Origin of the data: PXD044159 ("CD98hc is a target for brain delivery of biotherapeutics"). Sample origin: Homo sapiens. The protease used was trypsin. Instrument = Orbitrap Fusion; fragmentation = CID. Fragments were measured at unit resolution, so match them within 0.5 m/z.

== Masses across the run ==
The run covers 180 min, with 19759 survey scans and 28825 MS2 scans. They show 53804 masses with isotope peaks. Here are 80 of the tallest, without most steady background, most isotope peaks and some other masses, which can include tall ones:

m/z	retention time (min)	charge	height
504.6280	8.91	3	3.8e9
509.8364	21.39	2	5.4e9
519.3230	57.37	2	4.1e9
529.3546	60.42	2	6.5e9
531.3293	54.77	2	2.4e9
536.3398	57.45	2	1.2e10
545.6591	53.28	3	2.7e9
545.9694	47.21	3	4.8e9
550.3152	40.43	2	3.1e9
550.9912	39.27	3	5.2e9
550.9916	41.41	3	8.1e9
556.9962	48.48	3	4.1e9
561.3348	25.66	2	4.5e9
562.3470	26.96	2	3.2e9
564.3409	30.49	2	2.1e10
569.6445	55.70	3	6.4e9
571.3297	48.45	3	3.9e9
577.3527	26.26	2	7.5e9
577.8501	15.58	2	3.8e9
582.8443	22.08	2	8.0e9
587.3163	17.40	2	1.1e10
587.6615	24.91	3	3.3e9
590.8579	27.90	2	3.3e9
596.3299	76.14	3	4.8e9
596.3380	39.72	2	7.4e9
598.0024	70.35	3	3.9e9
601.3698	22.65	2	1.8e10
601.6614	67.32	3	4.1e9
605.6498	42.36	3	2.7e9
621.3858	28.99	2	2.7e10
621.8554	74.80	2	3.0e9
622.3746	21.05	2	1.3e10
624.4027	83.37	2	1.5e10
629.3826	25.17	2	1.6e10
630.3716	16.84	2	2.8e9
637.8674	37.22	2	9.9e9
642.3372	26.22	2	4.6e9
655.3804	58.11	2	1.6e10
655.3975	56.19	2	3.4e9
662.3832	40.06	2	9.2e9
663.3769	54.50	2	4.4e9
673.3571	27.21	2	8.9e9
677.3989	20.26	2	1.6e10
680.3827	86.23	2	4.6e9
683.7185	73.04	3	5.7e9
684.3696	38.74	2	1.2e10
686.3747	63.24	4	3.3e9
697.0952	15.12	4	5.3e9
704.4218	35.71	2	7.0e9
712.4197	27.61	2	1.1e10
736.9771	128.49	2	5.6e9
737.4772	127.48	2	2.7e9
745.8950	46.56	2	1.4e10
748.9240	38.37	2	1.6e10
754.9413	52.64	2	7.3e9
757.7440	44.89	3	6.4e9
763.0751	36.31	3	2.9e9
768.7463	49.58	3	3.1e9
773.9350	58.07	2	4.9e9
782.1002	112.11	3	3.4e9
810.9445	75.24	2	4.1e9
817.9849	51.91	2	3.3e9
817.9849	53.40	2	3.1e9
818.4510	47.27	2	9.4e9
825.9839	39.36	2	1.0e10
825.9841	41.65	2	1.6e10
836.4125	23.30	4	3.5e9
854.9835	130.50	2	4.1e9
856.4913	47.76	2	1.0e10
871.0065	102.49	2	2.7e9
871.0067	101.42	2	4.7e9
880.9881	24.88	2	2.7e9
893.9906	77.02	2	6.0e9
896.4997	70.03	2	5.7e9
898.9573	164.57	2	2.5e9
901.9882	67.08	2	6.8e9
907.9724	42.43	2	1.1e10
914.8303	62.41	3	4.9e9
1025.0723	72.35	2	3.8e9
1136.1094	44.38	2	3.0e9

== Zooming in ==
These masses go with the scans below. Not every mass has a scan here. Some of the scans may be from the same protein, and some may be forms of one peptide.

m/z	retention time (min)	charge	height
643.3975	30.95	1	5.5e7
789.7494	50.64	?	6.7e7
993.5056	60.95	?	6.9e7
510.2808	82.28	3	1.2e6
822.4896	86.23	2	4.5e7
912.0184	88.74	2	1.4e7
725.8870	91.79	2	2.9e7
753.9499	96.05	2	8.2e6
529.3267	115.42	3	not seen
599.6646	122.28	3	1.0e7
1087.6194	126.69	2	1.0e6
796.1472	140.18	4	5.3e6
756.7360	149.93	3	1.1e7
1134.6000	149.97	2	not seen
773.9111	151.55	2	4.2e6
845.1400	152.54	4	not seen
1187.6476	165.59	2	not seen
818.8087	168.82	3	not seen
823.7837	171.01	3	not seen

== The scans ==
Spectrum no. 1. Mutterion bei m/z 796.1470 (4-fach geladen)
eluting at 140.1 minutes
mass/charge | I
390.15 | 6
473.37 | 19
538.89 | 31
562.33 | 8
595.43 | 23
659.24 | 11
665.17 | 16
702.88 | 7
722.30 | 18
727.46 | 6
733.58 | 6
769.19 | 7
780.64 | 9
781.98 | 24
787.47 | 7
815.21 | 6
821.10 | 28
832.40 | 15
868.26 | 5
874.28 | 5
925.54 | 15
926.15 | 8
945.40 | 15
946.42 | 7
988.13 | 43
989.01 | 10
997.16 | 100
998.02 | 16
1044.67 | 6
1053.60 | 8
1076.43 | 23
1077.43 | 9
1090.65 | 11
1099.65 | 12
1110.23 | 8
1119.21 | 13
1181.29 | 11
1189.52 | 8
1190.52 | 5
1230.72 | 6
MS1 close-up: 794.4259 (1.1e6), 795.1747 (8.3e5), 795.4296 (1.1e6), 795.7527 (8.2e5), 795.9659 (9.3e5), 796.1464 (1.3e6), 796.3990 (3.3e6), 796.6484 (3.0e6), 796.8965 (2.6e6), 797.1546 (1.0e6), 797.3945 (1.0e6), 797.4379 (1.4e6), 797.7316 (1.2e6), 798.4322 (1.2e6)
Rank 1: no peptide assigned

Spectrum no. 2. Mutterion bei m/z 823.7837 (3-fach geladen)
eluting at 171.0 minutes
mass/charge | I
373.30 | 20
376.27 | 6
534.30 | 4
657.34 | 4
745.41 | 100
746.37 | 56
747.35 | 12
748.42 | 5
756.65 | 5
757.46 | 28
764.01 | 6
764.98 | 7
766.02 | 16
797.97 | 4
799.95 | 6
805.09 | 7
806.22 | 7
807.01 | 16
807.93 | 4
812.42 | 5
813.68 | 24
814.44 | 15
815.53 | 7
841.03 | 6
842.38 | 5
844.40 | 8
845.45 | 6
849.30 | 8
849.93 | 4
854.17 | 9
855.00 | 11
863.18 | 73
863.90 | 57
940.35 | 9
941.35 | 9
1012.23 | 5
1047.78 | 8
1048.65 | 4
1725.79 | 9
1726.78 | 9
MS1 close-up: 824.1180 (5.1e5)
Rank 1: FDHGAEAIVPTLFNLVPNSAK[+229.1629], probability 90%
From: CLIP-associating protein 2 (CLASP2, O75122)
Labelled peaks:
373.30  y5(2+)
376.27  y1
534.30  y3
745.41  y5
746.37  y5+i
813.68  b15(2+)
844.40  y6
863.18  b16(2+)
940.35  b9
1012.23  b19(2+)
1047.78  b20(2+)

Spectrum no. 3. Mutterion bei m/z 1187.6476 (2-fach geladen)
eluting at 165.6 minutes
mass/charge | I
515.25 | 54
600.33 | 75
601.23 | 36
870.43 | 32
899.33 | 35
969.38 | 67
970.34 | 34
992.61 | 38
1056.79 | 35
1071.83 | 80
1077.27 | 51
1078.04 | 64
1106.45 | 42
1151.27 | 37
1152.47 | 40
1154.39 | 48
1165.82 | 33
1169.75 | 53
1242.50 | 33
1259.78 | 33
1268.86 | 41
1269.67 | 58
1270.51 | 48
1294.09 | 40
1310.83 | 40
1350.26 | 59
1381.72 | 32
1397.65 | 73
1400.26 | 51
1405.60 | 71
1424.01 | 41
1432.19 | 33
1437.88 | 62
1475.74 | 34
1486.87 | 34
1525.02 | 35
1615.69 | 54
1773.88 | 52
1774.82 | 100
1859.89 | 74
Rank 1: [+229.1629]-GIDVQQVSLVINYDLPTN[+0.9840]R, probability 60%; [+229.1629]-GIDVQQVSLVIN[+0.9840]YDLPTNR, probability 15%
From: Eukaryotic initiation factor 4A-I (EIF4A1, P60842) (or a close relative), if the peptide is right
Labelled peaks (best match):
515.25  b3
870.43  b6
969.38  b7
970.34  b7+i
1106.45  y9
1381.72  b11
1405.60  y12
1773.88  b14
1859.89  y16

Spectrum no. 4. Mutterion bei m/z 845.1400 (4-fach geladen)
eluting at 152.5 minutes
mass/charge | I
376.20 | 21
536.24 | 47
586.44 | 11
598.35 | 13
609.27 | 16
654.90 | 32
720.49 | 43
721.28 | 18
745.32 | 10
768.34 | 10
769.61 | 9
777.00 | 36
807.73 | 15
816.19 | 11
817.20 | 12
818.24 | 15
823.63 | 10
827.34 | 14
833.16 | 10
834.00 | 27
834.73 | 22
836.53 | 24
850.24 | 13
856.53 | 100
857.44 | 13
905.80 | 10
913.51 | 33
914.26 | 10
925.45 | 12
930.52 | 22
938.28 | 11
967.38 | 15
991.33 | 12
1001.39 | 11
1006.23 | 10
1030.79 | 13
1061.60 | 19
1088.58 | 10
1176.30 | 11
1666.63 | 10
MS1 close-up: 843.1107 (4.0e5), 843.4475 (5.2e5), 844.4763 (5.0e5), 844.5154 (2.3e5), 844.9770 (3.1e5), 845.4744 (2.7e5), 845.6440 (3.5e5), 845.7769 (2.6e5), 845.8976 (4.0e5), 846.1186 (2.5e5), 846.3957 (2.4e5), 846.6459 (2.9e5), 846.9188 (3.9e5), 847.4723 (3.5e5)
Rank 1: [+229.1629]-C[+57.0215]PVTYGQC[+57.0215]LMLNPPNFC[+57.0215]EMDGQC[+57.0215]K[+229.1629], probability 90%
From: Antileukoproteinase (SLPI, P03973)
Labelled peaks:
376.20  y1
536.24  y2
598.35  b8(2+)
654.90  b9(2+)
720.49  b10(2+)
721.28  y4
777.00  b11(2+)
807.73  y11(2+)
818.24  y5-H2O
834.00  b12(2+)
836.53  y5
850.24  b5
856.53  y12(2+)
913.51  y13(2+)
967.38  y6
1061.60  b16(2+)
1666.63  b12

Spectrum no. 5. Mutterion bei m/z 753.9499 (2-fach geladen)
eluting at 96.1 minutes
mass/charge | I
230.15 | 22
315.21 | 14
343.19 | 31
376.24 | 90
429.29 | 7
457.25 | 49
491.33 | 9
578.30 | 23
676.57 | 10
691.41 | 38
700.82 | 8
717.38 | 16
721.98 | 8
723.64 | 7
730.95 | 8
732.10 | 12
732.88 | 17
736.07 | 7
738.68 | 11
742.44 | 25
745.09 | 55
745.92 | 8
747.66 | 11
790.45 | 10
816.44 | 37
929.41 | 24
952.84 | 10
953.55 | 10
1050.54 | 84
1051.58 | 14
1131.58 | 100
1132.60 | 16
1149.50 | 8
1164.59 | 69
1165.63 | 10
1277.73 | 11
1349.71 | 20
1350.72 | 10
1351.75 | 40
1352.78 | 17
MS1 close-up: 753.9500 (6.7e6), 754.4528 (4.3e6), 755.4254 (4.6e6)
Rank 1: [+229.1629]-INPYVLSDK[+229.1629], probability 99%
From: Leucyl-cystinyl aminopeptidase (LNPEP, Q9UIQ6)
Labelled peaks:
315.21  a1
343.19  b1
376.24  y1
429.29  a2
457.25  b2
491.33  y2
578.30  y3
691.41  y4
717.38  b4
745.09  precursor-H2O(2+)
790.45  y5
816.44  b5
929.41  b6
953.55  y6
1050.54  y7
1051.58  y7+i
1131.58  b8
1132.60  b8+i
1164.59  y8
1165.63  y8+i

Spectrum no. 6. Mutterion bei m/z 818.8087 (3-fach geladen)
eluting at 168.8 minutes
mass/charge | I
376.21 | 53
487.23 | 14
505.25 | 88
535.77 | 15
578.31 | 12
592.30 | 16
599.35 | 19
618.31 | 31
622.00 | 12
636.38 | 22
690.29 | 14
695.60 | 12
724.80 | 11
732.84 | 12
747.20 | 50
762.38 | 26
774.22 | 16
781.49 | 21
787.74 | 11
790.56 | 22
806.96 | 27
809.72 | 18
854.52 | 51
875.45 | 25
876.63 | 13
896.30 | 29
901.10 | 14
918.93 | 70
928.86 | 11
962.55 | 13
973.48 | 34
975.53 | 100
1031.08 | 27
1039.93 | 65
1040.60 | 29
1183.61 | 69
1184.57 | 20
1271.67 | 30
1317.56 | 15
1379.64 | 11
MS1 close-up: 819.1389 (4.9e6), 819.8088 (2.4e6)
Rank 1: [+229.1629]-QLQYPNPLPVLSGAELEK[+229.1629], probability 99%
From: Vam6/Vps39-like protein (VPS39, Q96JC1)
Labelled peaks:
376.21  y1
487.23  y2-H2O or b6(2+)
505.25  y2
535.77  b7(2+)
592.30  b8(2+)
599.35  b3
618.31  y3
636.38  y10(2+)
690.29  b10(2+)
732.84  y12-NH3(2+) or y12-H2O(2+)
747.20  b11(2+) or y4
762.38  b4
781.49  b12-H2O(2+)
790.56  b12(2+)
854.52  b14(2+)
875.45  y6
876.63  y6+i
918.93  b15(2+)
928.86  y15(2+)
962.55  y7
973.48  b6
975.53  b16(2+)
1031.08  b17-H2O(2+)
1039.93  b17(2+)
1183.61  b8
1184.57  b8+i
1271.67  y10
1379.64  b10

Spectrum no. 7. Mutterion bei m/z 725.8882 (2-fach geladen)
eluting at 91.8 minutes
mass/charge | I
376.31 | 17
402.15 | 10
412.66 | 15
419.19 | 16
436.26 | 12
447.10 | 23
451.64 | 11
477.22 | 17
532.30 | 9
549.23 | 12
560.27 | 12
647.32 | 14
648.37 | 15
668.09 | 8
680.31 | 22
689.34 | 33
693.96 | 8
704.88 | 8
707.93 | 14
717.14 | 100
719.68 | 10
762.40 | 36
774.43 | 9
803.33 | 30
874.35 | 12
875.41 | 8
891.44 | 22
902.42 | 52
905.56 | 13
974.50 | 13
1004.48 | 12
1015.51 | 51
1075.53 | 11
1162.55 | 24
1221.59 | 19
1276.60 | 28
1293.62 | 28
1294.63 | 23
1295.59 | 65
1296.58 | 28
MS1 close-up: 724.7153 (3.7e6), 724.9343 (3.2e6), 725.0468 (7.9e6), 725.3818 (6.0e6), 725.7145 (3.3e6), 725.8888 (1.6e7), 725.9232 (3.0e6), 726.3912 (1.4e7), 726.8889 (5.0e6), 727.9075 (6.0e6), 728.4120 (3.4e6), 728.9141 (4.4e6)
Rank 1: [+229.1629]-GC[+57.0215]IENVIFNR, probability 99%
From: Contactin-associated protein 1 (CNTNAP1, P78357)
Labelled peaks:
419.19  a2 or y3-NH3
436.26  y3
447.10  b2
532.30  a3 or y4-NH3
549.23  y4
560.27  b3
648.37  y5
689.34  b4
717.14  precursor-H2O(2+)
762.40  y6
803.33  b5
891.44  y7
902.42  b6
1004.48  y8
1015.51  b7
1162.55  b8
1276.60  b9

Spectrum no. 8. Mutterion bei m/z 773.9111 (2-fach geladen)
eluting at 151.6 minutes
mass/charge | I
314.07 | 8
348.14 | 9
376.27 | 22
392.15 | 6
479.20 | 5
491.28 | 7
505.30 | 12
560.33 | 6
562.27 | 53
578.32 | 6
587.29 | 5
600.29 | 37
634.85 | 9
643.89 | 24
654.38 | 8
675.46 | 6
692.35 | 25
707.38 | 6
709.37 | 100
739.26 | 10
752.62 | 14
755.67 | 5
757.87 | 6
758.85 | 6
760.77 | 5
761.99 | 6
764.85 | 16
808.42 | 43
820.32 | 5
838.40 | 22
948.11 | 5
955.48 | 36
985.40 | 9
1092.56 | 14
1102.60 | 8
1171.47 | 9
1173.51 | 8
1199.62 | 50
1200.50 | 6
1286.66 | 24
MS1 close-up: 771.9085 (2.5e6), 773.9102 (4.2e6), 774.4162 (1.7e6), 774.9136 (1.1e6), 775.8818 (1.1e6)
Rank 1: YPSPFFVFGEK[+229.1629], probability 99%
From: ATP-dependent RNA helicase A (DHX9, Q08211)
Labelled peaks:
348.14  b3
376.27  y1
505.30  y2
562.27  y3
600.29  y8(2+)
634.85  y9-H2O(2+)
643.89  y9(2+)
692.35  y4-NH3 or y10(2+)
709.37  y4
739.26  b6
764.85  precursor-H2O(2+)
808.42  y5
820.32  b7-H2O
838.40  b7
955.48  y6
985.40  b8
1102.60  y7
1171.47  b10
1199.62  y8
1200.50  y8+i
1286.66  y9

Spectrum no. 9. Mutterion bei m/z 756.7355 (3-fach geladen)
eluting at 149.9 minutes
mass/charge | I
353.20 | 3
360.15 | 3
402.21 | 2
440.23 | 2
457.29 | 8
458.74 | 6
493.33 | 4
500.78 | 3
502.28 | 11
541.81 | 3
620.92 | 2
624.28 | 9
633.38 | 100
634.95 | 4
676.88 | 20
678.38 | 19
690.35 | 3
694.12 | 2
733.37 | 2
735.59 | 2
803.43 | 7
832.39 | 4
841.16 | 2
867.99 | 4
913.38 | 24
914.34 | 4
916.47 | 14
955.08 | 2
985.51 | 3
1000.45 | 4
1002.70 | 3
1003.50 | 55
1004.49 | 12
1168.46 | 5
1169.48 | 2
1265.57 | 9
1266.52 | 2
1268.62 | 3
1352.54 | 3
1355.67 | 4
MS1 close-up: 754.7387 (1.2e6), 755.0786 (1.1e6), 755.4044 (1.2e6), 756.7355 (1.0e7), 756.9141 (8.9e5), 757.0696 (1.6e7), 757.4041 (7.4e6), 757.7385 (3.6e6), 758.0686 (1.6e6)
Rank 1: [+229.1629]-SPFEIISPPASPPEMVGQR, probability 90%
From: Microtubule-associated protein 1A (MAP1A, P78559)
Labelled peaks:
360.15  y3
402.21  b5(2+)
457.29  y8(2+)
458.74  b6(2+)
500.78  y9(2+)
502.28  b7(2+)
624.28  y12-H2O(2+)
633.38  y12(2+)
634.95  b10(2+)
676.88  y13(2+)
678.38  b11(2+)
690.35  b4
803.43  b5
913.38  y8
914.34  y8+i
916.47  b6
985.51  b7-H2O
1000.45  y9
1003.50  b7
1004.49  b7+i
1168.46  y11
1169.48  y11+i
1265.57  y12
1266.52  y12+i
1268.62  b10
1352.54  y13
1355.67  b11

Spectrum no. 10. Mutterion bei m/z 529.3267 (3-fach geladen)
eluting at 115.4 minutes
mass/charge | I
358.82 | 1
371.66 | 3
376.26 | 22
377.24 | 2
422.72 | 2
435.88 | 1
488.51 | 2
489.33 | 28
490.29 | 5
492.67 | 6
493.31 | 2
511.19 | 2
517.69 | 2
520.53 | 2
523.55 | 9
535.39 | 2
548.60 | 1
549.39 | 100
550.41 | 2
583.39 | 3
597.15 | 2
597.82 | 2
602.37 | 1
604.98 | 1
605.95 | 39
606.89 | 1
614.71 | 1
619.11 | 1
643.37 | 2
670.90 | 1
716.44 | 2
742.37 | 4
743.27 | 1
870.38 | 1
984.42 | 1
Rank 1: [+229.1629]-DLQGVQNLLK[+229.1629], probability 90%
From: Spectrin alpha chain, erythrocytic 1 (SPTA1, P02549)
Labelled peaks:
371.66  b5(2+)
376.26  y1
377.24  y1+i
489.33  y2
490.29  y2+i
492.67  b7(2+)
523.55  precursor-H2O(3+)
549.39  b8(2+)
605.95  b9(2+)
716.44  y4
742.37  b5
743.27  b5+i

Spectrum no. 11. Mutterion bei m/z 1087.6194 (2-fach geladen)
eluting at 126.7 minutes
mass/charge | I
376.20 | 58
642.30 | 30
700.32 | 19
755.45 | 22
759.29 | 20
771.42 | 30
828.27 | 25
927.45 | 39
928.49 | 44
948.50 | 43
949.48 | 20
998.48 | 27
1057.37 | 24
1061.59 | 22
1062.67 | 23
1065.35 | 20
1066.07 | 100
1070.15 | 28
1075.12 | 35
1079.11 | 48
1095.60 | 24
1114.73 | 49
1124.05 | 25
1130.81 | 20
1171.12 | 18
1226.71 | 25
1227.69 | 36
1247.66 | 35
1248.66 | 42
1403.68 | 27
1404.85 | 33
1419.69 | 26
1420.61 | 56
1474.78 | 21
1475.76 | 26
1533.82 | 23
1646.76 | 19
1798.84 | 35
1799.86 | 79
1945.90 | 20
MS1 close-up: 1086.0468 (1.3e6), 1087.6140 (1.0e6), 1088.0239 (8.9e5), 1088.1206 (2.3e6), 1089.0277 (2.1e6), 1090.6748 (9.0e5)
Rank 1: [+229.1629]-PNSTAAGVSVIATTALDK[+229.1629], probability 90%
From: Serine/threonine-protein kinase DCLK1 (DCLK1, O15075)
Labelled peaks:
376.20  y1
700.32  b5
759.29  y5-NH3
771.42  b6
828.27  b7
927.45  b8
948.50  y7
949.48  y7+i
1061.59  y8
1095.60  b10-H2O
1226.71  b11
1247.66  y10
1403.68  y12
1474.78  y13
1646.76  y15
1798.84  b17

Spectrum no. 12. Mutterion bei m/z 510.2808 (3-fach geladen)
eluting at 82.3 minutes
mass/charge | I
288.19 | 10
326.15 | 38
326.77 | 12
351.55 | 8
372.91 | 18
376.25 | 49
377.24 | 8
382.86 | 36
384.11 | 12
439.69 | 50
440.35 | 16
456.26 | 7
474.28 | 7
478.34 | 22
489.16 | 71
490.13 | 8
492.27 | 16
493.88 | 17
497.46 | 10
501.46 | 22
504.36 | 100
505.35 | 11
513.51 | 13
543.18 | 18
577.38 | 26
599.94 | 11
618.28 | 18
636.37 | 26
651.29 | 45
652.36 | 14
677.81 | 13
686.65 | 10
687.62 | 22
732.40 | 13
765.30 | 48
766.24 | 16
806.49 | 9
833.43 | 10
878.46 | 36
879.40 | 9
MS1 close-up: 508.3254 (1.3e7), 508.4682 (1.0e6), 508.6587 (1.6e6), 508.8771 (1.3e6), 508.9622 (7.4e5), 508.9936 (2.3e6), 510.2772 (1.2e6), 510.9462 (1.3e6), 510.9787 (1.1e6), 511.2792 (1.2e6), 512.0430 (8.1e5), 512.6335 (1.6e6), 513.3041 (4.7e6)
Rank 1: [+229.1629]-EMQFLM[+15.9949]QK[+229.1629], probability 99%
From: Microtubule-associated protein 1A (MAP1A, P78559)
Labelled peaks:
326.15  y3(2+)
376.25  y1
377.24  y1+i
382.86  y4(2+)
439.69  b5(2+)
456.26  y5(2+)
504.36  y2
505.35  y2+i
513.51  b6(2+)
577.38  b7(2+)
618.28  b3
651.29  y3
652.36  y3+i
765.30  b4
766.24  b4+i
878.46  b5
879.40  b5+i

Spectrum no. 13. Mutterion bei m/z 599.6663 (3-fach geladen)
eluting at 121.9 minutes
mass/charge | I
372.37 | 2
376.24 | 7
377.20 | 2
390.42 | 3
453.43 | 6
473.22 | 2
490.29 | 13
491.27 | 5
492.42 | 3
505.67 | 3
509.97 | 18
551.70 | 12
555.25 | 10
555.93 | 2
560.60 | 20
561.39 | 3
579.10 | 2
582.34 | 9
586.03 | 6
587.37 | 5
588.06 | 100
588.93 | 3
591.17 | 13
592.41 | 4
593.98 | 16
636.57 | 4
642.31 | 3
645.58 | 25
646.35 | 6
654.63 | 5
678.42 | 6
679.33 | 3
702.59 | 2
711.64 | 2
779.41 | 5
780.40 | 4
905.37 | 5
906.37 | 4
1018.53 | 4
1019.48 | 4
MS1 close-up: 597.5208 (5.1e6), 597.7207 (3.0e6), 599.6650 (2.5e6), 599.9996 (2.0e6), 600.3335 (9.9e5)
Rank 1: [+229.1629]-GGDLFDAITSTNK[+229.1629], probability 99%
From: Serine/threonine-protein kinase DCLK1 (DCLK1, O15075)
Labelled peaks:
376.24  y1
377.20  y1+i
490.29  y2
491.27  y2+i
509.97  b8(2+)
551.70  b9-H2O(2+) or b9-NH3(2+)
555.25  b4-NH3
560.60  b9(2+)
591.17  y3
593.98  precursor-H2O(3+)
645.58  b11-H2O(2+)
678.42  y4
679.33  y4+i
779.41  y5
905.37  b7
1018.53  b8

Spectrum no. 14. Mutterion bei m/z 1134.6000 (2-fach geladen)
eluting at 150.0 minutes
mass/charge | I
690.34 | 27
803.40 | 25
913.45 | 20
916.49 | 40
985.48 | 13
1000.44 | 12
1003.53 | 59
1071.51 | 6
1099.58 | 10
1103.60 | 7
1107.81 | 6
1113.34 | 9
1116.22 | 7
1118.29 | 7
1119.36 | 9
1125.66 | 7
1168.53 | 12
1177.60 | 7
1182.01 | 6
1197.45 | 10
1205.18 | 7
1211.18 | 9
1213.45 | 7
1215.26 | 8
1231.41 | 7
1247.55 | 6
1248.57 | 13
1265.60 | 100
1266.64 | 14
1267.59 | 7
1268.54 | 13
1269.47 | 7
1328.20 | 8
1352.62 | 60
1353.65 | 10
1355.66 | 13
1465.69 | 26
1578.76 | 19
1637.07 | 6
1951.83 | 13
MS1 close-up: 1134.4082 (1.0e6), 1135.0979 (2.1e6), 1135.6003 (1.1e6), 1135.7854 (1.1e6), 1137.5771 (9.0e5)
Same neutral mass as scan 9, at another charge and at about the same time. The peaks in common include that scan's b7, b10, b11, y8, y9, y11, y12 and y13.
Rank 1: [+229.1629]-SPFEIISPPASPPEMVGQR, probability 99%
From: Microtubule-associated protein 1A (MAP1A, P78559)
Labelled peaks:
690.34  b4
803.40  b5
913.45  y8
916.49  b6
985.48  b7-H2O
1000.44  y9
1003.53  b7
1071.51  y10
1125.66  precursor-H2O(2+)
1168.53  y11
1247.55  y12-H2O
1248.57  y12-NH3
1265.60  y12
1266.64  y12+i
1268.54  b10
1269.47  b10+i
1352.62  y13
1353.65  y13+i
1355.66  b11
1465.69  y14
1578.76  y15
1951.83  y18

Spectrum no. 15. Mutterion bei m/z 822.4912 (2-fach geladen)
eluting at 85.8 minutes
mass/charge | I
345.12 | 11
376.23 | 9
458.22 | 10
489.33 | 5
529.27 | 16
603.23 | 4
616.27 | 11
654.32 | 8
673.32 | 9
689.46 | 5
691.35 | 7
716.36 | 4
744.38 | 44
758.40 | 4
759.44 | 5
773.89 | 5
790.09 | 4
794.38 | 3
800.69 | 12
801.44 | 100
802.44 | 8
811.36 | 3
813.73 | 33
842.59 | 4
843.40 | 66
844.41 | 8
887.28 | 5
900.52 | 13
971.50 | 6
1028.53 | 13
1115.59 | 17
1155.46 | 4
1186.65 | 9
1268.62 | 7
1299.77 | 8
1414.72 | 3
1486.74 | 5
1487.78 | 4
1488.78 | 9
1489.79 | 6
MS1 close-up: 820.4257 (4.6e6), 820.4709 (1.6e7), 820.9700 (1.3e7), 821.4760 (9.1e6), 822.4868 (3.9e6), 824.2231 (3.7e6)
Rank 1: [+229.1629]-DLASGAVPTNLK[+229.1629], probability 99%
From: Microtubule-associated protein 1A (MAP1A, P78559)
Labelled peaks:
345.12  b1
376.23  y1
458.22  b2
489.33  y2
529.27  b3
603.23  y3
616.27  b4
673.32  b5
716.36  a6
744.38  b6
801.44  y5
802.44  y5+i
813.73  precursor-H2O(2+)
843.40  b7
844.41  b7+i
900.52  y6
971.50  y7
1028.53  y8
1115.59  y9
1155.46  b10
1186.65  y10
1268.62  b11
1299.77  y11

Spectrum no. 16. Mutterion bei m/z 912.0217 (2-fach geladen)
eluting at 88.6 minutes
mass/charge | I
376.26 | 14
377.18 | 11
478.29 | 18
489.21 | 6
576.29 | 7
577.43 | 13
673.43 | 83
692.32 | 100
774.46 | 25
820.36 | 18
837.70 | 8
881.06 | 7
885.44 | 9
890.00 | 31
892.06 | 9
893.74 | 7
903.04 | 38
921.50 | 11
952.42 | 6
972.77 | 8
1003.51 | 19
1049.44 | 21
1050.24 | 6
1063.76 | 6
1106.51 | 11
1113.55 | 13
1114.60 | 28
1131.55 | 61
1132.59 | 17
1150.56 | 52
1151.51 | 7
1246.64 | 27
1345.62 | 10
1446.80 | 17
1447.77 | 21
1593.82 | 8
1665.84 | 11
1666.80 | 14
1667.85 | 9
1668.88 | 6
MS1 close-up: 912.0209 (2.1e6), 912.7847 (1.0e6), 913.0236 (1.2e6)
Rank 1: [+229.1629]-FTVDQTQTPSLK[+229.1629], probability 99%
From: CLIP-associating protein 2 (CLASP2, O75122)
Labelled peaks:
376.26  y1
377.18  b1
478.29  b2
489.21  y2
576.29  y3
577.43  b3
673.43  y4
692.32  b4
774.46  y5
820.36  b5
885.44  y6-NH3
903.04  precursor-H2O(2+)
921.50  b6
1003.51  y7
1049.44  b7
1050.24  b7+i
1113.55  y8-H2O
1114.60  y8-NH3
1131.55  y8
1150.56  b8
1151.51  b8+i
1246.64  y9
1345.62  y10
1446.80  y11
1447.77  b11

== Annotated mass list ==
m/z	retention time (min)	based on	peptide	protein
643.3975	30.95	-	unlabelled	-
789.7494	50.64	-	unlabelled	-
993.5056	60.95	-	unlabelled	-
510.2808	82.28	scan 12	[+229.1629]-EMQFLM[+15.9949]QK[+229.1629]	MAP1A
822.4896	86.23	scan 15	[+229.1629]-DLASGAVPTNLK[+229.1629]	MAP1A
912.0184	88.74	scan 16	[+229.1629]-FTVDQTQTPSLK[+229.1629]	CLASP2
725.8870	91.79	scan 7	[+229.1629]-GC[+57.0215]IENVIFNR	CNTNAP1
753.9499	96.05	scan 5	[+229.1629]-INPYVLSDK[+229.1629]	LNPEP
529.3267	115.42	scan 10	[+229.1629]-DLQGVQNLLK[+229.1629]	SPTA1
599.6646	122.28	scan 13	[+229.1629]-GGDLFDAITSTNK[+229.1629]	DCLK1
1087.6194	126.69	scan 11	[+229.1629]-PNSTAAGVSVIATTALDK[+229.1629]	DCLK1
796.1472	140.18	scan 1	unlabelled	-
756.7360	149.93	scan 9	[+229.1629]-SPFEIISPPASPPEMVGQR	MAP1A
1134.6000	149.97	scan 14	[+229.1629]-SPFEIISPPASPPEMVGQR	MAP1A
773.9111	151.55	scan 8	YPSPFFVFGEK[+229.1629]	DHX9
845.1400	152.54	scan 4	[+229.1629]-C[+57.0215]PVTYGQC[+57.0215]LMLNPPNFC[+57.0215]EMDGQC[+57.0215]K[+229.1629]	SLPI
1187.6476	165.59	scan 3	[+229.1629]-GIDVQQVSLVINYDLPTN[+0.9840]R (uncertain)	EIF4A1 (or a close relative), if the peptide is right
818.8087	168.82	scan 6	[+229.1629]-QLQYPNPLPVLSGAELEK[+229.1629]	VPS39
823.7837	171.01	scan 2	FDHGAEAIVPTLFNLVPNSAK[+229.1629]	CLASP2

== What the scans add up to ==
- Scans 2 and 16: 2 peptides of CLIP-associating protein 2 (CLASP2, O75122). These scans cover residues 171-191 and 780-791 of its 1294 residues.
- Scans 9, 12, 14 and 15: 3 peptides of Microtubule-associated protein 1A (MAP1A, P78559). These scans cover residues 211-218, 298-309 and 1791-1809 of its 2803 residues.
- Scans 11 and 13: 2 peptides of Serine/threonine-protein kinase DCLK1 (DCLK1, O15075). These scans cover residues 470-482 and 675-692 of its 740 residues.